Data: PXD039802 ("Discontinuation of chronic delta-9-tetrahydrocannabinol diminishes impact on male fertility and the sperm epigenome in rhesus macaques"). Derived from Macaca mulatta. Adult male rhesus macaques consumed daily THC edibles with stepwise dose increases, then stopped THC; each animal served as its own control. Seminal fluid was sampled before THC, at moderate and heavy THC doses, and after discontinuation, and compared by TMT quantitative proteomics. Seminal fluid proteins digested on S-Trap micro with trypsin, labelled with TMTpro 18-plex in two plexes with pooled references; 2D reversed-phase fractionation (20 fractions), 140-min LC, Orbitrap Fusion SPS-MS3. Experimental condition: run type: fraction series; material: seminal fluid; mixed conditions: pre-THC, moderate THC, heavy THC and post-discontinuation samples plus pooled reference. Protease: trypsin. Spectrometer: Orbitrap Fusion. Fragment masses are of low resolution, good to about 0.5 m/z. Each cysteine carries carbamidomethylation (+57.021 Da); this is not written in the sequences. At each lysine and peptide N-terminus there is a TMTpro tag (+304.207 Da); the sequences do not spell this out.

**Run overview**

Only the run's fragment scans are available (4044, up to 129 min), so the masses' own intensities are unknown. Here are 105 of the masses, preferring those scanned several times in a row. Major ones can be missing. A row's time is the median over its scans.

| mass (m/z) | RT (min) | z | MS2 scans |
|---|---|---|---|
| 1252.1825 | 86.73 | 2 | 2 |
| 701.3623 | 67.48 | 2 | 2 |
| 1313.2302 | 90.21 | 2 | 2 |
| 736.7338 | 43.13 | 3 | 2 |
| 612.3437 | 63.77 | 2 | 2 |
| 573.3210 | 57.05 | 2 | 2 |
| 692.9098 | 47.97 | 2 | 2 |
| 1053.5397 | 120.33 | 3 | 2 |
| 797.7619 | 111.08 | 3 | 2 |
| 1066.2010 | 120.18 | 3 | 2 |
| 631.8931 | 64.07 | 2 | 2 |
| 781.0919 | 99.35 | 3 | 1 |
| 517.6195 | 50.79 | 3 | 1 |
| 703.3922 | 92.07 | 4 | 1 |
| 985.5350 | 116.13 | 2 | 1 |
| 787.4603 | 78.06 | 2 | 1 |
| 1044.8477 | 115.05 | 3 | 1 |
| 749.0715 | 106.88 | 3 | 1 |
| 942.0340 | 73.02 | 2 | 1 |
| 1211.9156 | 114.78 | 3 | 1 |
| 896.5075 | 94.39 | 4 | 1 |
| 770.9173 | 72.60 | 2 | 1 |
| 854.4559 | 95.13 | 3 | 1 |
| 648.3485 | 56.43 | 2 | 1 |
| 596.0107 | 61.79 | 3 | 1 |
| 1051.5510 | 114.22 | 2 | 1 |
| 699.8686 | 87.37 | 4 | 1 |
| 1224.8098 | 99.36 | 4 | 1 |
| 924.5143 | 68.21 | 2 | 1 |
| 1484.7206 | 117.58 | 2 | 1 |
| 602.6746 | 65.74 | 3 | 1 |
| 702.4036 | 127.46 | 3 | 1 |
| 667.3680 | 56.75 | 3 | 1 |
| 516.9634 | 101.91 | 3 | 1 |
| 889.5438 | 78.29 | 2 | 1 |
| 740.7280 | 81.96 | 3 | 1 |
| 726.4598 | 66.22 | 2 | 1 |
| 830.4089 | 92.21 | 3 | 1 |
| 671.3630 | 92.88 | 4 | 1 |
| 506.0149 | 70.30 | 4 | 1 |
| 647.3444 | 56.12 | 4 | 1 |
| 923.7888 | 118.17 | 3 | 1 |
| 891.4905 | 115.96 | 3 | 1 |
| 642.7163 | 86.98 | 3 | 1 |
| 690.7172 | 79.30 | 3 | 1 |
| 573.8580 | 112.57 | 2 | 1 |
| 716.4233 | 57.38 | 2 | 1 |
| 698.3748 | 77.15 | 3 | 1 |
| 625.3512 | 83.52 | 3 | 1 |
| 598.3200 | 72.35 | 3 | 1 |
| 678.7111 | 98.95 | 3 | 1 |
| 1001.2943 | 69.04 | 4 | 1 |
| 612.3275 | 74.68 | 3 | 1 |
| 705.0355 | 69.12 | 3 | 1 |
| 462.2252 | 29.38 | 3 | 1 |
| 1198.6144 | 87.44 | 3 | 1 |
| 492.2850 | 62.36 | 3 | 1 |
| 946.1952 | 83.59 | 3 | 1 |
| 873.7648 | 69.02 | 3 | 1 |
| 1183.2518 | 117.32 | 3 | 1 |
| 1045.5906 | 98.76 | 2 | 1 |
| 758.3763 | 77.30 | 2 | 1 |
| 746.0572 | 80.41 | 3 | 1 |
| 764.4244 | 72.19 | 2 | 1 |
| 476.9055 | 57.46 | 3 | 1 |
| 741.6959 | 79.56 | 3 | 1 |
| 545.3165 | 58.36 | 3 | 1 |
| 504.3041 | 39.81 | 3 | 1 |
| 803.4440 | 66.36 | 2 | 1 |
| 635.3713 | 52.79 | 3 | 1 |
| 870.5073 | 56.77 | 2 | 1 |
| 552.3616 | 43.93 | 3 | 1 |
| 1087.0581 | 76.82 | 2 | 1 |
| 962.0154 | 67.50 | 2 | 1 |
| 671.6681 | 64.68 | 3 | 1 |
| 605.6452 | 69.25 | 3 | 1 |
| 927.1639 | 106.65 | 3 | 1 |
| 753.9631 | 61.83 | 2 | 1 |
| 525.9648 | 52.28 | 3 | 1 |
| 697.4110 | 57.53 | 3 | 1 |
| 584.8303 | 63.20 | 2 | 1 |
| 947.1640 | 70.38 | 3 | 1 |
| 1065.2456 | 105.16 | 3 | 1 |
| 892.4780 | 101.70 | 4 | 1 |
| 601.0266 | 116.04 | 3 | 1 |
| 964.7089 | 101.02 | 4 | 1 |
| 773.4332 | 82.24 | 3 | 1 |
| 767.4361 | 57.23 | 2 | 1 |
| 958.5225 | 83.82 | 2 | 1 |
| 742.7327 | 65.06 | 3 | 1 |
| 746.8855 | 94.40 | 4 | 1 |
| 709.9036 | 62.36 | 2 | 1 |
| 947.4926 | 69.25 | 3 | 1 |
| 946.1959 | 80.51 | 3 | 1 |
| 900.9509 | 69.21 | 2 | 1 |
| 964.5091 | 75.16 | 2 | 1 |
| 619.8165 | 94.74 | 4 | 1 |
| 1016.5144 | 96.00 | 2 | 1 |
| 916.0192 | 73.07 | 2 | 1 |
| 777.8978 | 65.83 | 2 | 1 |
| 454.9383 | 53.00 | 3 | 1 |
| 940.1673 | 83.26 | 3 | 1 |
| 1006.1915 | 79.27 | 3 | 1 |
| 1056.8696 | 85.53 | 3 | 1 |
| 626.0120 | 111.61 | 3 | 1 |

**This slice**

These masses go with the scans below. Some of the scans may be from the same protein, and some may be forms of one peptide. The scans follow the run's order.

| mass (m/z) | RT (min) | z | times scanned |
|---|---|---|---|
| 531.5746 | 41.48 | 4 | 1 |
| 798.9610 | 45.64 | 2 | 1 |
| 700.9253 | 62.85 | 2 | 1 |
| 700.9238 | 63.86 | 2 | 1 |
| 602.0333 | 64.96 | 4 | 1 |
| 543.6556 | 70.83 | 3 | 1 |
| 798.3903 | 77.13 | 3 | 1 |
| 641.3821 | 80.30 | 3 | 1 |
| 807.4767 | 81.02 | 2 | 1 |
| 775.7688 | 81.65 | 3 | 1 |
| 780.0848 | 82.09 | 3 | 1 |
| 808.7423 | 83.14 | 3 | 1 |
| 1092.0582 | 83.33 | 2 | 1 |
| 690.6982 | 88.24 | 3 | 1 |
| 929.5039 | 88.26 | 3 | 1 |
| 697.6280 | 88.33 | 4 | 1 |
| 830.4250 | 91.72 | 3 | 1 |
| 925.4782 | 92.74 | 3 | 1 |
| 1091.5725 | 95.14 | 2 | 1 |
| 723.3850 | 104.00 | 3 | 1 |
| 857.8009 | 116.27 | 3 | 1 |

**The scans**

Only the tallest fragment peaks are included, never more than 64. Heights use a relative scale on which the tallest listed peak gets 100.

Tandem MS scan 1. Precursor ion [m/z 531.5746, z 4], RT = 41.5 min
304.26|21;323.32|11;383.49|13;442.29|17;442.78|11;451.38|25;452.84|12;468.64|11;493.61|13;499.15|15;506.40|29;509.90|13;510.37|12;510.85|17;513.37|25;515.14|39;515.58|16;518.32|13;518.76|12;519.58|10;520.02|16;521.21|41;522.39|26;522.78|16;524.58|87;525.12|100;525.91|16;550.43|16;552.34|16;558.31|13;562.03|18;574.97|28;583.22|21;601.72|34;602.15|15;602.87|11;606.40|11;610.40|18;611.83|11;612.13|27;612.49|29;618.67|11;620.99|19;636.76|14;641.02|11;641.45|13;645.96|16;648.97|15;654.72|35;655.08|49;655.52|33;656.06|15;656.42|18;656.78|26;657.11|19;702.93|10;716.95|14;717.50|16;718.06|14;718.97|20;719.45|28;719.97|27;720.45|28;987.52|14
Fragment assignments: 451.38 y1+ +K; 610.40 y5++; 645.96 y6++ +A; 452.84 b6++; 620.99 b9++ +AHQ
Assignment: AQSELAAHQKK
Estimated probability: 0.99
From: Proteasome subunit alpha type-1 (PSMA1, A0A5F8A2M6)

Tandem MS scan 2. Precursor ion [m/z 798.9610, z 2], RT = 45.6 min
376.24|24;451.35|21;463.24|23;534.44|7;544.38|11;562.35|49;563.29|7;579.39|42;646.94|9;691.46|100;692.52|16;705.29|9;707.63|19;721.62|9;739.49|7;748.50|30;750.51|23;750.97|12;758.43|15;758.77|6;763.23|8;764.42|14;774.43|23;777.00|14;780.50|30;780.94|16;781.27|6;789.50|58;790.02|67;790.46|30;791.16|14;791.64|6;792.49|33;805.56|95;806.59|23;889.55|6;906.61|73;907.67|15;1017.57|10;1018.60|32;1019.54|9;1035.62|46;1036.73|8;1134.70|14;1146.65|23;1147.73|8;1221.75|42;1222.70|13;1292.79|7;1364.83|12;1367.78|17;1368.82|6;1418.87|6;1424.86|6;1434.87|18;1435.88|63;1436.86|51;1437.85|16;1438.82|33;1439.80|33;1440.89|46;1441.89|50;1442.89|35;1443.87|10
Fragment assignments: 451.35 y1+ +K; 579.39 y2+ +Q; 805.56 y4+ +PE; 906.61 y5+ +T; 1035.62 y6+ +E; 1134.70 y7+ +V; 1221.75 y8+ +S; 376.24 b1+ +A; 463.24 b2+ +S; 562.35 b3+ +V; 691.46 b4+ +E; 792.49 b5+ +T; 1018.60 b7+ +PE; 1146.65 b8+ +Q; 1017.57 y6-H2O+; 544.38 b3-H2O+; 774.43 b5-H2O+; 534.44 a3+; 790.02 p-H2O++; 563.29 b3+ M+1; 692.52 b4+ M+1; 806.59 y4+ M+1; 907.67 y5+ M+1; 1019.54 b7+ M+1; 1036.73 y6+ M+1; 1147.73 b8+ M+1; 1222.70 y8+ M+1
Assignment: ASVETPEQK
Estimated probability: 0.99
From: Glutathione hydrolase (LOC700936, A0A5F7ZVA7)

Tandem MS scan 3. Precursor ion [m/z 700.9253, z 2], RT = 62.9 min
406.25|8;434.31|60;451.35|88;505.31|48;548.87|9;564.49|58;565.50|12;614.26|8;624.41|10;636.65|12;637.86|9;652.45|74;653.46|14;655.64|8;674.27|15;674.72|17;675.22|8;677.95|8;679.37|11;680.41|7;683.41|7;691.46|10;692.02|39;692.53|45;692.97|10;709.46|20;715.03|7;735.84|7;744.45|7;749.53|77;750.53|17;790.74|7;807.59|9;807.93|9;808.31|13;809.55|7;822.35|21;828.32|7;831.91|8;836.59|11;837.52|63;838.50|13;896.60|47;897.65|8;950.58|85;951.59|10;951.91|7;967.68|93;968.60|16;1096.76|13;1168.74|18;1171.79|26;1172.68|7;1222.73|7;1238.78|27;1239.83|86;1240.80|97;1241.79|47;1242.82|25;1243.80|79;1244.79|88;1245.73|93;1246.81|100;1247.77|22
Fragment assignments: 451.35 y1+ +K; 564.49 y2+ +I; 692.53 y3+ +Q; 749.53 y4+ +G; 896.60 y5+ +F; 967.68 y6+ +A; 434.31 b1+ +E; 505.31 b2+ +A; 652.45 b3+ +F; 709.46 b4+ +G; 837.52 b5+ +Q; 950.58 b6+ +I; 691.46 b4-H2O+; 406.25 a1+; 624.41 a3+; 692.02 p-H2O++; 565.50 y2+ M+1; 653.46 b3+ M+1; 750.53 y4+ M+1; 838.50 b5+ M+1; 897.65 y5+ M+1; 951.59 b6+ M+1; 968.60 y6+ M+1
Assignment: EAFGQIK
Estimated probability: 0.99
From: Dipeptidyl peptidase 2 (DPP7, A0A5F7ZIN4)

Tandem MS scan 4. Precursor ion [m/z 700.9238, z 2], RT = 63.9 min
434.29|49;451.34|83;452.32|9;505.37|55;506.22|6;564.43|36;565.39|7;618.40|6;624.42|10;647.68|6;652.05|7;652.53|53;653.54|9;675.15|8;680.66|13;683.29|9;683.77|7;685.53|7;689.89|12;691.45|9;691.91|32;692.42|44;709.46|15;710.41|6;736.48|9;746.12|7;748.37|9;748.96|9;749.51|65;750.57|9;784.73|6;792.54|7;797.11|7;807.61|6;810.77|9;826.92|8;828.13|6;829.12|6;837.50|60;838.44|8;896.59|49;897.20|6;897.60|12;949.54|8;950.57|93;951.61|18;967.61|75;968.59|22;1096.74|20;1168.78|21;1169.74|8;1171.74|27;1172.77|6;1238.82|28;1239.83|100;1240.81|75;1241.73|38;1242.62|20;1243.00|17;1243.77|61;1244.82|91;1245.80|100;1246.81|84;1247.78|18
Same precursor as scan 3. The peaks in common include scan 3's b4+, b5+, b6+, y1+, y2+, y4+, y5+ and y6+.
Fragment assignments: 451.34 y1+ +K; 564.43 y2+ +I; 749.51 y4+ +GQ; 896.59 y5+ +F; 967.61 y6+ +A; 434.29 b1+ +E; 505.37 b2+ +A; 652.53 b3+ +F; 709.46 b4+ +G; 837.50 b5+ +Q; 950.57 b6+ +I; 949.54 y6-H2O+; 691.45 b4-H2O+; 624.42 a3+; 691.91 p-H2O++; 452.32 y1+ M+1; 506.22 b2+ M+1; 565.39 y2+ M+1; 653.54 b3+ M+1; 710.41 b4+ M+1; 750.57 y4+ M+1; 838.44 b5+ M+1; 951.61 b6+ M+1; 968.59 y6+ M+1
Assignment: EAFGQIK
Estimated probability: 0.99
From: Dipeptidyl peptidase 2 (DPP7, A0A5F7ZIN4)

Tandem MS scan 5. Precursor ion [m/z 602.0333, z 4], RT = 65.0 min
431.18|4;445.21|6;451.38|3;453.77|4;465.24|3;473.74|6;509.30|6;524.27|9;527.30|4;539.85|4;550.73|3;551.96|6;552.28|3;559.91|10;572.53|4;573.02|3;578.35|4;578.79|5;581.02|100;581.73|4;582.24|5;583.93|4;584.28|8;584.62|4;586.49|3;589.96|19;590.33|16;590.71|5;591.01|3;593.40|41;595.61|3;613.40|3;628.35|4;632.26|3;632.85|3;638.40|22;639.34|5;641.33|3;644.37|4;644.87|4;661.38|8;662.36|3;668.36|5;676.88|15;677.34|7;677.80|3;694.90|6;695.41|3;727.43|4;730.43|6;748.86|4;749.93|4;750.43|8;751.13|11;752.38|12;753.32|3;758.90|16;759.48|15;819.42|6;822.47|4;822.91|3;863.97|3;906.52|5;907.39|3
Fragment assignments: 524.27 y3+ +YWR; 661.38 y4+ +H; 819.42 y6+ +GT; 906.52 y7+ +S; 758.90 y13++; 589.96 y15+++ +NH; 638.40 b3+ +MSD; 752.38 b4+ +N; 559.91 b8++; 676.88 b10++ +YA; 639.34 b3+ M+1; 662.36 y4+ M+1; 753.32 b4+ M+1; 907.39 y7+ M+1
Assignment: MSDNHGATYAFSGTHYWR
Estimated probability: 0.99
From: Hemopexin (EGK_06541, G7NE15)

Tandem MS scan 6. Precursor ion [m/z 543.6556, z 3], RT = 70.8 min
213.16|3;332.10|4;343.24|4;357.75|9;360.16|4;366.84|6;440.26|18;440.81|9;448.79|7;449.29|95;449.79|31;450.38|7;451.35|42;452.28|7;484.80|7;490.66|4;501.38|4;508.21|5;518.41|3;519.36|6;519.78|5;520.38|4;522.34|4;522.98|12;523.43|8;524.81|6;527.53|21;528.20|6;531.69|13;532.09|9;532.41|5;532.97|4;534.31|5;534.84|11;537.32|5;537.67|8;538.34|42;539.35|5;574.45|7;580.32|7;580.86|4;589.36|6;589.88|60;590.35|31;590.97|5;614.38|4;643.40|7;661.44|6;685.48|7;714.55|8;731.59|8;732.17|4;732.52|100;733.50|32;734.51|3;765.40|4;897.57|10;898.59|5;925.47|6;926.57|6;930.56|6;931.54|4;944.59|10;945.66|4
Fragment assignments: 451.35 y1+ +K; 538.34 y2+ +S; 685.48 y3+ +F; 897.57 y5+ +PD; 449.29 y5++; 484.80 y6++ +A; 574.45 b3+ +VVA; 661.44 b4+ +S; 732.52 b5+ +A; 366.84 b5++; 944.59 b7+ +PD; 589.88 b9++ +FS; 440.26 y5-H2O++; 714.55 b5-H2O+; 357.75 b5-H2O++; 926.57 b7-H2O+; 452.28 y1+ M+1; 539.35 y2+ M+1; 733.50 b5+ M+1; 898.59 y5+ M+1; 945.66 b7+ M+1
Assignment: VVASAPDFSK
Estimated probability: 0.90
From: Contactin 3 (CNTN3, F7HRQ9)

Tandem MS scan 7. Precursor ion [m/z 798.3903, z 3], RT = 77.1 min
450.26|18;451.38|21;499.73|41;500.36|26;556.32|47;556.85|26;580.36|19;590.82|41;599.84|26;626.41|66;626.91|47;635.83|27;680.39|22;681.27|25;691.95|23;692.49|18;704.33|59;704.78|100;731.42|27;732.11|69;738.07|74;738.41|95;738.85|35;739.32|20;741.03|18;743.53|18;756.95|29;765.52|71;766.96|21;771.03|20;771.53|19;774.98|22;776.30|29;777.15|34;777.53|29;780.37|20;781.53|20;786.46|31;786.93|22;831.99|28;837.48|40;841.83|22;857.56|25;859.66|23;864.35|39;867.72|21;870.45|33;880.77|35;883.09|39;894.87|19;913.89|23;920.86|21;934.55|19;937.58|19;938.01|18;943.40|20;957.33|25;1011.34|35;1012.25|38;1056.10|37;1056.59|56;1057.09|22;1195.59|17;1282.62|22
Fragment assignments: 777.15 y7+; 864.35 y8+ +S; 1011.34 y9+ +M(+15.99); 1195.59 y11+ +AL; 1282.62 y12+ +S; 786.46 b4+; 450.26 b5++ +L; 499.73 b6++ +V; 556.32 b7++ +L; 599.84 b8++ +S; 635.83 b9++ +A; 691.95 b10++ +L; 765.52 b11++ +M(+15.99); 1056.10 b17++; 704.33 b17+++; 738.41 b18+++ +T; 857.56 b13-H2O++
Assignment: CSPHLVLSALM(+15.99)SDNHGATY
Estimated probability: 0.99
From: Hemopexin (EGK_06541, G7NE15)

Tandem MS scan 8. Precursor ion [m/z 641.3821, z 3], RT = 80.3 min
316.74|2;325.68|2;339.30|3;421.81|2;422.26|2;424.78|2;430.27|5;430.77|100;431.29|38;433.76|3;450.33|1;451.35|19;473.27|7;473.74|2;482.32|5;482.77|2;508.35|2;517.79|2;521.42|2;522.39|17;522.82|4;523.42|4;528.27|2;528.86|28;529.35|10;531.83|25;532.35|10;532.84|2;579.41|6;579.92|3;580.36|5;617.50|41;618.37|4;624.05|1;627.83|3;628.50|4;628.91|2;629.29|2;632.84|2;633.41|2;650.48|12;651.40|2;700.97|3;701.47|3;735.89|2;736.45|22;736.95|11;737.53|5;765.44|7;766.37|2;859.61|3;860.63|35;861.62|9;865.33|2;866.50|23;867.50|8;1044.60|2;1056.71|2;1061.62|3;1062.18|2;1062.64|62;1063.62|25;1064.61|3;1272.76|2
Fragment assignments: 451.35 y1+ +K; 522.39 y2+ +A; 650.48 y3+ +Q; 860.63 y5+ +PI; 430.77 y5++; 1056.71 y7+ +PV; 528.86 y7++; 579.41 y8++ +T; 765.44 b4+; 866.50 b5+ +T; 482.32 b6++ +P; 1062.64 b7+ +V; 531.83 b7++; 1272.76 b9+ +PI; 700.97 b10++ +Q; 736.45 b11++ +A; 473.27 b6-H2O++; 1044.60 b7-H2O+; 522.82 b7-H2O++; 651.40 y3+ M+1; 766.37 b4+ M+1; 861.62 y5+ M+1; 867.50 b5+ M+1; 1063.62 b7+ M+1
Assignment: DPTFTPVPIQAK
Estimated probability: 0.99
From: Angiotensinogen (AGT, G7MFR4)

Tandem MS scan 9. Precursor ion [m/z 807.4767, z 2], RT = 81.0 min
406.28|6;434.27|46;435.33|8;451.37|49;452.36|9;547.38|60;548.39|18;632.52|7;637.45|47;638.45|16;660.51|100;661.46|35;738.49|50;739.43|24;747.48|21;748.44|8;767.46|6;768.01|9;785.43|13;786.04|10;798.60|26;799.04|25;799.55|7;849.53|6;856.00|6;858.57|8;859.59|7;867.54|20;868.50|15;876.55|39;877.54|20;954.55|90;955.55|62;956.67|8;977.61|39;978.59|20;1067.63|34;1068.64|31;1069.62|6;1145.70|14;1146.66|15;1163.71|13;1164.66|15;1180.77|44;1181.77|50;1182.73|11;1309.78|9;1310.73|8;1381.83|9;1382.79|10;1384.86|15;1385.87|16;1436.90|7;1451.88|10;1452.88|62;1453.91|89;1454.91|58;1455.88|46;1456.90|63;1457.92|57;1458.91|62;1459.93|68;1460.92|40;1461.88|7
Fragment assignments: 451.37 y1+ +K; 637.45 y2+ +W; 738.49 y3+ +T; 867.54 y4+ +E; 954.55 y5+ +S; 1067.63 y6+ +I; 1180.77 y7+ +L; 434.27 b1+ +E; 547.38 b2+ +L; 660.51 b3+ +I; 747.48 b4+ +S; 876.55 b5+ +E; 977.61 b6+ +T; 1163.71 b7+ +W; 849.53 y4-H2O+; 858.57 b5-H2O+; 1145.70 b7-H2O+; 406.28 a1+; 632.52 a3+; 798.60 p-H2O++; 435.33 b1+ M+1; 452.36 y1+ M+1; 548.39 b2+ M+1; 638.45 y2+ M+1; 661.46 b3+ M+1; 739.43 y3+ M+1; 748.44 b4+ M+1; 877.54 b5+ M+1; 955.55 y5+ M+1; 978.59 b6+ M+1
Assignment: ELISETWK
Estimated probability: 0.99
From: Hemopexin (EGK_06541, G7NE15)

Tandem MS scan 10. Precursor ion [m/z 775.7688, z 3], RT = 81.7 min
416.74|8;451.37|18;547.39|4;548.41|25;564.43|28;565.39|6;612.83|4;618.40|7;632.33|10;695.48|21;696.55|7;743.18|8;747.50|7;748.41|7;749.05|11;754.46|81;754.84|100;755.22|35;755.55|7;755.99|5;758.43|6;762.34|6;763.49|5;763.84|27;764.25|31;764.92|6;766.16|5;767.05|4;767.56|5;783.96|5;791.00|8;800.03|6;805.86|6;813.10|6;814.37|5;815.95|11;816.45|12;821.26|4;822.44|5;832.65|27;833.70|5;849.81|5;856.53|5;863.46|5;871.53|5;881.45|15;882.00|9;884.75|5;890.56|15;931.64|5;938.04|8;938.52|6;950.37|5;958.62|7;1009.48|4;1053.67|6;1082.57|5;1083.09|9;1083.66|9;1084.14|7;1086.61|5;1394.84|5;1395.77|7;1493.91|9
Fragment assignments: 451.37 y1+ +K; 564.43 y2+ +L; 695.48 y3+ +M; 832.65 y4+ +H; 931.64 y5+ +V; 618.40 b3+ +TIV; 747.50 b4+ +E; 612.83 b8++; 1394.84 b10+ +GL; 1493.91 b11+ +V; 815.95 b12++ +H; 881.45 b13++ +M; 938.04 b14++ +L; 547.39 y2-NH3+; 632.33 b9-H2O++; 565.39 y2+ M+1; 696.55 y3+ M+1; 833.70 y4+ M+1
Assignment: TIVEM(+15.99)ENSGLVHMLK
Estimated probability: 0.99
From: Cullin-3 (CUL3, F6R900)

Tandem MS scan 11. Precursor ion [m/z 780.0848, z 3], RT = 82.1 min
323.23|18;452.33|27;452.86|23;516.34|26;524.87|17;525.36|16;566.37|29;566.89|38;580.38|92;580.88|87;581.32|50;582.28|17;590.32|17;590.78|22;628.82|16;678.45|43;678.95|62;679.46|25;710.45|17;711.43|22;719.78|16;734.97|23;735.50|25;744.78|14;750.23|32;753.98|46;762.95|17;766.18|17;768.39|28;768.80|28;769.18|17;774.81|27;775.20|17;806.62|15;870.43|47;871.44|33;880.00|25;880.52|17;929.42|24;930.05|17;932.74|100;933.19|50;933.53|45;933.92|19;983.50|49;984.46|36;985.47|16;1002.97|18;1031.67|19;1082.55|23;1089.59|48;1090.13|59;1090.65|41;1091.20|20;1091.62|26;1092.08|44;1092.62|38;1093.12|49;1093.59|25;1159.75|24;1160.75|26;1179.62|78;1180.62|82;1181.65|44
Fragment assignments: 581.32 y4+; 710.45 y5+ +E; 870.43 y6+ +C; 983.50 y7+ +L; 1082.55 y8+ +V; 1179.62 y9+ +P; 590.78 y9++; 452.33 b5++; 1031.67 b6+ +Q; 516.34 b6++; 1159.75 b7+ +Q; 580.38 b7++; 628.82 b8++ +P; 678.45 b9++ +V; 734.97 b10++ +L; 582.28 y4+ M+1; 871.44 y6+ M+1; 984.46 y7+ M+1
Assignment: RTVIEQQPVLCEVFCR
Estimated probability: 0.99
From: Glutathione hydrolase (LOC700936, A0A5F7ZVA7)

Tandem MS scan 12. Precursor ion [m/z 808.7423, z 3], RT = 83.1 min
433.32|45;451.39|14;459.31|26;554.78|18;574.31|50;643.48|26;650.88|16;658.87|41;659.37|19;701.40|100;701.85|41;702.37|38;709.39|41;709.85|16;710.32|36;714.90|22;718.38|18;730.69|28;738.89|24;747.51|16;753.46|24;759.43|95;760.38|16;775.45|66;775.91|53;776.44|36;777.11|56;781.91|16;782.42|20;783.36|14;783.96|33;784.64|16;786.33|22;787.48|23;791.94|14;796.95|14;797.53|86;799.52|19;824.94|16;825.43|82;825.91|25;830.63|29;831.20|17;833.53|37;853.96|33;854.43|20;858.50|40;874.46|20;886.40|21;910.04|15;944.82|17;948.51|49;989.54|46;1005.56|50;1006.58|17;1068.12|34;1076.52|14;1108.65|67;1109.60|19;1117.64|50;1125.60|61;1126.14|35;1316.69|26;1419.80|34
Fragment assignments: 459.31 y4+; 574.31 y5+ +D; 702.37 y6+ +Q; 759.43 y7+ +G; 858.50 y8+ +V; 1005.56 y9+ +M(+15.99); 1316.69 y12+ +PTI; 658.87 y12++; 738.89 y13++ +C; 433.32 b1+ +Q; 643.48 b3+ +PL; 948.51 b6+ +SSM; 1108.65 b7+ +C; 1419.80 b10+ +PTI; 783.96 b11++ +M(+15.99); 833.53 b12++ +V; 1125.60 b18++; 799.52 b5-H2O+; 701.40 b10-H2O++; 760.38 y7+ M+1; 1006.58 y9+ M+1; 1109.60 b7+ M+1
Assignment: QPLSSMCPTIM(+15.99)VGQDGQVR
Estimated probability: 0.99
From: Glutathione hydrolase (LOC700936, A0A5F7ZVA7)

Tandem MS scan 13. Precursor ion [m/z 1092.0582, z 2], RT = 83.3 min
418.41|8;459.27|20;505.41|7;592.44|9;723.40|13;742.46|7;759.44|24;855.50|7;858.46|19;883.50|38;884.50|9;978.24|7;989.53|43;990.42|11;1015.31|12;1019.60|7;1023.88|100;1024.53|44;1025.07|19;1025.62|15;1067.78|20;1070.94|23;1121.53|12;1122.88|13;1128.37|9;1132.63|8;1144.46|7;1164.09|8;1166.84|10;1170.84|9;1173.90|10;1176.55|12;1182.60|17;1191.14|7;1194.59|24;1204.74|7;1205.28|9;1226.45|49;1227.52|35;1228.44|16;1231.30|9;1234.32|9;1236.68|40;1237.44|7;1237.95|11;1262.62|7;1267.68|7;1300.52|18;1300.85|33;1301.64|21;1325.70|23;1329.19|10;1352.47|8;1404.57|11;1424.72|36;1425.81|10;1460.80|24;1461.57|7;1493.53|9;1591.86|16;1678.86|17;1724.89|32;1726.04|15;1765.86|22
Relative to scan 12, the neutral mass is about 241.10 Da lighter. The peaks in common include that scan's y4+, y7+ and y8+.
Fragment assignments: 459.27 y4+; 759.44 y7+ +GQD; 858.46 y8+ +V; 989.53 y9+ +M; 1300.85 y12+ +PTI; 1460.80 y13+ +C; 1678.86 y15+ +SM; 1765.86 y16+ +S; 418.41 b1+ +L; 505.41 b2+ +S; 592.44 b3+ +S; 723.40 b4+ +M; 883.50 b5+ +C; 1194.59 b8+ +PTI; 1325.70 b9+ +M; 1424.72 b10+ +V; 1724.89 b13+ +GQD; 742.46 y7-NH3+; 855.50 a5+; 1591.86 y14+ or b12-H2O+; 884.50 b5+ M+1; 990.42 y9+ M+1; 1425.81 b10+ M+1; 1726.04 b13+ M+1
Assignment: LSSMCPTIMVGQDGQVR
Estimated probability: 0.99
From: Glutathione hydrolase (LOC700936, A0A5F7ZVA7)

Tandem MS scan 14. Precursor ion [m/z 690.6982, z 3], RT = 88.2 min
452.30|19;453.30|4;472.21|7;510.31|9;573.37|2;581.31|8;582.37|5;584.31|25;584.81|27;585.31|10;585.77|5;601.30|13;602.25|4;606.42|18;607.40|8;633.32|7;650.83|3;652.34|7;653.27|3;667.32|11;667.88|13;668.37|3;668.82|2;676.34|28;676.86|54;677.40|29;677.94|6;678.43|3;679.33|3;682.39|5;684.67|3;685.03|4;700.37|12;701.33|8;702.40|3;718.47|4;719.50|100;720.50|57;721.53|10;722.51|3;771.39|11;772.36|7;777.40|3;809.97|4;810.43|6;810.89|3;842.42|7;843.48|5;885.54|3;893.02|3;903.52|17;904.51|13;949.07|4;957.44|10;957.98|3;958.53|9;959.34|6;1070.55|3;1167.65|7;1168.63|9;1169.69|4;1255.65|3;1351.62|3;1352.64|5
Fragment assignments: 472.21 y3+ +CHR; 601.30 y4+ +E; 700.37 y5+ +V; 771.39 y6+ +A; 842.42 y7+ +A; 957.44 y8+ +D; 1070.55 y9+ +L; 1167.65 y10+ +P; 1351.62 y12+ +PS; 676.34 y12++; 809.97 y15++ +PGI; 452.30 b1+ +F; 606.42 b3+ +PG; 719.50 b4+ +I; 903.52 b6+ +PS; 682.39 y5-H2O+; 667.32 y12-H2O++; 885.54 b6-H2O+; 584.31 y10++ or y4-NH3+; 453.30 b1+ M+1; 602.25 y4+ M+1; 607.40 b3+ M+1; 720.50 b4+ M+1; 772.36 y6+ M+1; 843.48 y7+ M+1
Assignment: FPGIPSPLDAAVECHR
Estimated probability: 0.99
From: Hemopexin (EGK_06541, G7NE15)

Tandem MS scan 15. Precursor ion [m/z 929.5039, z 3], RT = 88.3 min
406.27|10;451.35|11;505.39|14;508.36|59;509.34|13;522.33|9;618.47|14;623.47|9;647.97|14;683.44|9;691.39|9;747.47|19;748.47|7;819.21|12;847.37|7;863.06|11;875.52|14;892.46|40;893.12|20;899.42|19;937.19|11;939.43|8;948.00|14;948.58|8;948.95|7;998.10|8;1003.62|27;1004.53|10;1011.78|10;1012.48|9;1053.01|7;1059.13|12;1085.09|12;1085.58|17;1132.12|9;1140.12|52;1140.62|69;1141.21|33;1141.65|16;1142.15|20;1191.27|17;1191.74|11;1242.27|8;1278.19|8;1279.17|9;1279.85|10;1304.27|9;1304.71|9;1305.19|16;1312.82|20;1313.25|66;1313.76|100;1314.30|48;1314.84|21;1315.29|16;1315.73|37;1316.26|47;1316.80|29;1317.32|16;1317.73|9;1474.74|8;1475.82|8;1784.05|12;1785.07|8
Fragment assignments: 451.35 y1+ +K; 508.36 y2+ +G; 623.47 y3+ +D; 939.43 y5+ +CR; 1474.74 y9+; 1784.05 y12+ +PVL; 892.46 y12++; 1085.09 y15++ +EQQ; 1191.27 y17++ +VI; 406.27 b1+ +T; 505.39 b2+ +V; 618.47 b3+ +I; 747.47 b4+ +E; 875.52 b5+ +Q; 1003.62 b6+ +Q; 1312.82 b9+ +PVL; 1140.12 b16++; 1011.78 y14-H2O++; 647.97 b9-H2O++; 509.34 y2+ M+1; 748.47 b4+ M+1; 1475.82 y9+ M+1; 1785.07 y12+ M+1
Assignment: TVIEQQPVLCEVFCRDGK
Estimated probability: 0.99
From: Glutathione hydrolase (LOC700936, A0A5F7ZVA7)

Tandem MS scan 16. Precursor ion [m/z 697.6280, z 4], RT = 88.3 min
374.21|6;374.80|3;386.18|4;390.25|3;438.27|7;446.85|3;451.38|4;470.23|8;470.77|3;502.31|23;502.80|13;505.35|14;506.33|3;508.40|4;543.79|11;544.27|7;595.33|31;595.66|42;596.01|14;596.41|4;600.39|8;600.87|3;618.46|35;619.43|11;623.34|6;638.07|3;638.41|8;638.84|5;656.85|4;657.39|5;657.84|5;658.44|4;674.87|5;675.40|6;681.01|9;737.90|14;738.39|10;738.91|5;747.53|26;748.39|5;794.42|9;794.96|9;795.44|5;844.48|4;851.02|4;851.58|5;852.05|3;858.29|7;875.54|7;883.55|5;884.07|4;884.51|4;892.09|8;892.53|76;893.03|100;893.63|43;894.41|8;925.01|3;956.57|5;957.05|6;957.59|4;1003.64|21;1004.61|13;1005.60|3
Fragment assignments: 451.38 y1+ +K; 508.40 y2+ +G; 623.34 y3+ +D; 470.23 y5++ +CR; 543.79 y6++ +F; 737.90 y9++ +CEV; 794.42 y10++ +L; 892.53 y12++ +PV; 595.66 y12+++; 956.57 y13++ +Q; 681.01 y14+++ +Q; 505.35 b2+ +TV; 618.46 b3+ +I; 747.53 b4+ +E; 875.54 b5+ +Q; 1003.64 b6+ +Q; 502.31 b6++; 506.33 b2+ M+1; 619.43 b3+ M+1; 748.39 b4+ M+1
Assignment: TVIEQQPVLCEVFCRDGK at M+1
Estimated probability: 0.98
From: Glutathione hydrolase (LOC700936, A0A5F7ZVA7)

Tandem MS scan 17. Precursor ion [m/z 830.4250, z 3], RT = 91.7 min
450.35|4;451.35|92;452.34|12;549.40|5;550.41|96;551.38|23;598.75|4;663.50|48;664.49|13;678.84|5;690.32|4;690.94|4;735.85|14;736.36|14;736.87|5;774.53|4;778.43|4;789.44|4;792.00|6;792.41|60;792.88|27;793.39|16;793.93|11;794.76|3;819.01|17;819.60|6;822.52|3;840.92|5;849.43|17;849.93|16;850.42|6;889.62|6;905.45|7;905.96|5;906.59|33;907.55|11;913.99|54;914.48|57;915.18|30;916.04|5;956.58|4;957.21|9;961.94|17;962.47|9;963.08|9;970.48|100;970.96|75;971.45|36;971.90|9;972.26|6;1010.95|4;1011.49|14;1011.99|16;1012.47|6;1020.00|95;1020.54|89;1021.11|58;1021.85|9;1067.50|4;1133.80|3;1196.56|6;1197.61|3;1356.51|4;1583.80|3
Fragment assignments: 451.35 y1+ +K; 550.41 y2+ +V; 663.50 y3+ +L; 906.59 y5+ +NE; 1133.80 y7+ +NL; 789.44 b4+; 1067.50 b6+ +FM; 1196.56 b7+ +E; 598.75 b7++; 1356.51 b8+ +C; 678.84 b8++; 735.85 b9++ +N; 1583.80 b10+ +L; 849.43 b11++ +N; 913.99 b12++ +E; 970.48 b13++ +L; 1020.00 b14++ +V; 774.53 y4-H2O+; 889.62 y5-NH3+; 1010.95 b14-H2O++; 792.41 b10++ or y4+; 452.34 y1+ M+1; 551.38 y2+ M+1; 664.49 y3+ M+1; 907.55 y5+ M+1; 1197.61 b7+ M+1
Assignment: HMSEFMECNLNELVK
Estimated probability: 0.99
From: Proteasome subunit alpha type-1 (PSMA1, A0A5F8A2M6)

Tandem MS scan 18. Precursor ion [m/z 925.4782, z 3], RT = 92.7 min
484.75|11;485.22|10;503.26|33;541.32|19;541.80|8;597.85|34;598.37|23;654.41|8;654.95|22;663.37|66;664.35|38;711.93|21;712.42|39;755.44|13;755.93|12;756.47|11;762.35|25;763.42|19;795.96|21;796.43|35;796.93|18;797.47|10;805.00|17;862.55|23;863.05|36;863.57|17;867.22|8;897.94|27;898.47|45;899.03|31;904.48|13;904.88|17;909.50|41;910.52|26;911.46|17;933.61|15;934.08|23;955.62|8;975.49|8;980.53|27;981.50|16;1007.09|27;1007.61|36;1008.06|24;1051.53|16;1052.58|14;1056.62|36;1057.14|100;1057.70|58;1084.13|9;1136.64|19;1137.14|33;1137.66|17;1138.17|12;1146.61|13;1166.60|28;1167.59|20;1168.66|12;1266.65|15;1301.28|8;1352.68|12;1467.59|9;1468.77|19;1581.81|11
Fragment assignments: 503.26 y5+; 663.37 y6+ +C; 762.35 y7+ +V; 909.50 y8+ +F; 980.53 y9+ +A; 1051.53 y10+ +A; 1166.60 y11+ +D; 1352.68 y13+ +SV; 1467.59 y14+ +D; 484.75 b7++; 541.32 b8++ +I; 597.85 b9++ +I; 654.41 b10++ +L; 711.93 b11++ +D; 755.44 b12++ +S; 805.00 b13++ +V; 862.55 b14++ +D; 898.47 b15++ +A; 933.61 b16++ +A; 1007.09 b17++ +F; 1056.62 b18++ +V; 1136.64 b19++ +C; 1084.13 y21-H2O++; 664.35 y6+ M+1; 910.52 y8+ M+1; 981.50 y9+ M+1; 1167.59 y11+ M+1
Assignment: EVGSPHGIILDSVDAAFVCPGSSR
Estimated probability: 0.99
From: Hemopexin (EGK_06541, G7NE15)

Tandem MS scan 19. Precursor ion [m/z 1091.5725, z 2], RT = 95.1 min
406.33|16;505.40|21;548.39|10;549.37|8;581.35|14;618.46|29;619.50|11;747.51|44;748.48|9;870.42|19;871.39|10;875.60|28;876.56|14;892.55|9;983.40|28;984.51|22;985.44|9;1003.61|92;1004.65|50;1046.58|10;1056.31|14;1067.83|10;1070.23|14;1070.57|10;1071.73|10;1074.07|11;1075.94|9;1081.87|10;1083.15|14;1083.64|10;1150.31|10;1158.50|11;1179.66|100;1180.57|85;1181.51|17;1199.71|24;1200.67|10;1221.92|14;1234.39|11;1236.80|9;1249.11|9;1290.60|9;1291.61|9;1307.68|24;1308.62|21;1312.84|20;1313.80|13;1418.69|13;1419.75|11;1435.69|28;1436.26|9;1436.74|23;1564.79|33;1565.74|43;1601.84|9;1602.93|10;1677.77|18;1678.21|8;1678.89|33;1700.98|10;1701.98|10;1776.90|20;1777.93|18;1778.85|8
Compared with scan 11, this peptide measures about 156.10 Da lighter. Shared peaks include that scan's y4+, y6+, y7+ and y9+. Moved by the same mass: scan 11's b6+ to 875.60 (b5+ here), b7+ to 1003.61 (b6+ here).
Fragment assignments: 581.35 y4+; 870.42 y6+ +CE; 983.40 y7+ +L; 1179.66 y9+ +PV; 1307.68 y10+ +Q; 1435.69 y11+ +Q; 1564.79 y12+ +E; 1677.77 y13+ +I; 1776.90 y14+ +V; 406.33 b1+ +T; 505.40 b2+ +V; 618.46 b3+ +I; 747.51 b4+ +E; 875.60 b5+ +Q; 1003.61 b6+ +Q; 1199.71 b8+ +PV; 1312.84 b9+ +L; 1601.84 b11+ +CE; 1700.98 b12+ +V; 1290.60 y10-NH3+; 1418.69 y11-NH3+; 1083.64 b7-NH3+; 619.50 b3+ M+1; 748.48 b4+ M+1; 871.39 y6+ M+1; 876.56 b5+ M+1; 984.51 y7+ M+1; 1004.65 b6+ M+1; 1180.57 y9+ M+1; 1200.67 b8+ M+1; 1291.61 y10-NH3+ M+1; 1308.62 y10+ M+1; 1313.80 b9+ M+1; 1419.75 y11-NH3+ M+1; 1602.93 b11+ M+1; 1701.98 b12+ M+1; 1777.93 y14+ M+1
Assignment: TVIEQQPVLCEVFCR
Estimated probability: 0.99
From: Glutathione hydrolase (LOC700936, A0A5F7ZVA7)

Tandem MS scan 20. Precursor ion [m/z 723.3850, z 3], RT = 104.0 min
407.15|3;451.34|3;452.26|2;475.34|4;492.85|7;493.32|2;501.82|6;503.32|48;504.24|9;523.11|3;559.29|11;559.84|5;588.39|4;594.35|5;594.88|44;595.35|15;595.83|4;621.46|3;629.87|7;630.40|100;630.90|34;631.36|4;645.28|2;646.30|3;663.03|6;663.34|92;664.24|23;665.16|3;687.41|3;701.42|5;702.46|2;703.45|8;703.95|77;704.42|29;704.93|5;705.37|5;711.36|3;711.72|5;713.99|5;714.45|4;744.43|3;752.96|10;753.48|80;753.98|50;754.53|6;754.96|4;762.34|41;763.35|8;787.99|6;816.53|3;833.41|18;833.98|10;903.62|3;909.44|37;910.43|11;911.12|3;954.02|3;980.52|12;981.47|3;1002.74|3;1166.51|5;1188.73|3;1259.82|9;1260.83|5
Relative to scan 18, this peptide measures about 606.28 Da lighter. The peaks in common include scan 18's y5+, y6+, y7+, y8+, y9+ and y11+. Shifted by that mass, divided by the ion's charge: that scan's b14++ to 559.29 (b8++ here), b15++ to 594.88 (b9++ here), b16++ to 630.40 (b10++ here), b17++ to 703.95 (b11++ here), b18++ to 753.48 (b12++ here).
Fragment assignments: 503.32 y5+; 663.34 y6+ +C; 762.34 y7+ +V; 909.44 y8+ +F; 980.52 y9+ +A; 1166.51 y11+ +DA; 475.34 b2+ +GI; 588.39 b3+ +I; 816.53 b5+ +LD; 903.62 b6+ +S; 1002.74 b7+ +V; 559.29 b8++ +D; 1188.73 b9+ +A; 594.88 b9++; 1259.82 b10+ +A; 630.40 b10++; 703.95 b11++ +F; 753.48 b12++ +V; 833.41 b13++ +C; 954.02 b16++ +PGS; 645.28 y6-H2O+; 646.30 y6-NH3+; 504.24 y5+ M+1; 664.24 y6+ M+1; 763.35 y7+ M+1; 910.43 y8+ M+1; 981.47 y9+ M+1; 1260.83 b10+ M+1
Assignment: GIILDSVDAAFVCPGSSR
Estimated probability: 0.99
From: Hemopexin (EGK_06541, G7NE15)

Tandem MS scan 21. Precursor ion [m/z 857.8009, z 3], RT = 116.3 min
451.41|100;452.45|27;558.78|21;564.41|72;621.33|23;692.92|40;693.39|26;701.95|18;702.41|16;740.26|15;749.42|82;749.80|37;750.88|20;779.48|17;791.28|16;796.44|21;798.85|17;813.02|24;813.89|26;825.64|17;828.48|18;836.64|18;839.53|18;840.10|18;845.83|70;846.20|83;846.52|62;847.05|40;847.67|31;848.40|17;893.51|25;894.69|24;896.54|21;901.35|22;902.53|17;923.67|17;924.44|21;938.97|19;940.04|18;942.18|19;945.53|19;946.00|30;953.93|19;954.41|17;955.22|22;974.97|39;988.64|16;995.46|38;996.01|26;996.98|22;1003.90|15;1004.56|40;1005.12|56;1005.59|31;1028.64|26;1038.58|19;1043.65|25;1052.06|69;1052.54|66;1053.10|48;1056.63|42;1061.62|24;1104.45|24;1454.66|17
Fragment assignments: 451.41 y1+ +K; 564.41 y2+ +I; 779.48 y4+ +NT; 893.51 y5+ +N; 1056.63 y6+ +Y; 692.92 y9++ +NTL; 701.95 b10++; 840.10 b12++ +LY; 953.93 b14++ +NN; 1004.56 b15++ +T; 1038.58 y6-H2O+; 749.42 b11-H2O++; 995.46 b15-H2O++; 1052.06 b16-H2O++; 452.45 y1+ M+1
Assignment: DEDPLELANTLYNNTIK
Estimated probability: 0.99
From: Deoxyribonuclease TATDN1 (TATDN1, H9EV77)

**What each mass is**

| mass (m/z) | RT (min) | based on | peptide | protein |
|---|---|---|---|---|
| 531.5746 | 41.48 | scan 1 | AQSELAAHQKK | PSMA1 |
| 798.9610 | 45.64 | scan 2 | ASVETPEQK | Glutathione hydrolase (A0A5F7ZVA7) |
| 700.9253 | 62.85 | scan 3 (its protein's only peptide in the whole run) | EAFGQIK | DPP7 (rests on one peptide) |
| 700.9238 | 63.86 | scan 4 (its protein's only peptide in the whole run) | EAFGQIK | DPP7 (rests on one peptide) |
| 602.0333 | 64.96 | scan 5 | MSDNHGATYAFSGTHYWR | Hemopexin (G7NE15) |
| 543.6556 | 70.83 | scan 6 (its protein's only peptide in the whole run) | VVASAPDFSK | CNTN3 (rests on one peptide) |
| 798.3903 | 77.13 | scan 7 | CSPHLVLSALM(+15.99)SDNHGATY | Hemopexin (G7NE15) |
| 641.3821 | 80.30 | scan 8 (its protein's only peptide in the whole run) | DPTFTPVPIQAK | AGT (rests on one peptide) |
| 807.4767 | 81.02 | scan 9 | ELISETWK | Hemopexin (G7NE15) |
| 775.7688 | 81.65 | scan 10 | TIVEM(+15.99)ENSGLVHMLK | CUL3 |
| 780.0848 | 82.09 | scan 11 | RTVIEQQPVLCEVFCR | Glutathione hydrolase (A0A5F7ZVA7) |
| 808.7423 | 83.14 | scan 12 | QPLSSMCPTIM(+15.99)VGQDGQVR | Glutathione hydrolase (A0A5F7ZVA7) |
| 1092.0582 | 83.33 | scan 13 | LSSMCPTIMVGQDGQVR | Glutathione hydrolase (A0A5F7ZVA7) |
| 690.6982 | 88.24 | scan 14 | FPGIPSPLDAAVECHR | Hemopexin (G7NE15) |
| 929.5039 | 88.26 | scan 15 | TVIEQQPVLCEVFCRDGK | Glutathione hydrolase (A0A5F7ZVA7) |
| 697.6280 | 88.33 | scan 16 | TVIEQQPVLCEVFCRDGK at M+1 | Glutathione hydrolase (A0A5F7ZVA7) |
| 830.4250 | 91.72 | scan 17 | HMSEFMECNLNELVK | PSMA1 |
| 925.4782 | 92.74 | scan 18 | EVGSPHGIILDSVDAAFVCPGSSR | Hemopexin (G7NE15) |
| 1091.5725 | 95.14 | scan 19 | TVIEQQPVLCEVFCR | Glutathione hydrolase (A0A5F7ZVA7) |
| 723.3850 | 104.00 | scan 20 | GIILDSVDAAFVCPGSSR | Hemopexin (G7NE15) |
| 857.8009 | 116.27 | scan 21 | DEDPLELANTLYNNTIK | TATDN1 |

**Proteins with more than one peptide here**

- Scans 1 and 17: 2 peptides of Proteasome subunit alpha type-1 (PSMA1, A0A5F8A2M6). These scans cover residues 90-100 and 213-227 of its 301 residues.
- Scans 2, 11, 12, 13, 15, 16 and 19: 6 peptides of Glutathione hydrolase (LOC700936, A0A5F7ZVA7). These scans cover residues 177-195, 296-304 and 443-461 of its 564 residues.
- Scans 5, 7, 9, 14, 18 and 20: 6 peptides of Hemopexin (EGK_06541, G7NE15). These scans cover residues 84-91, 136-151, 257-284 and 348-371 of its 462 residues.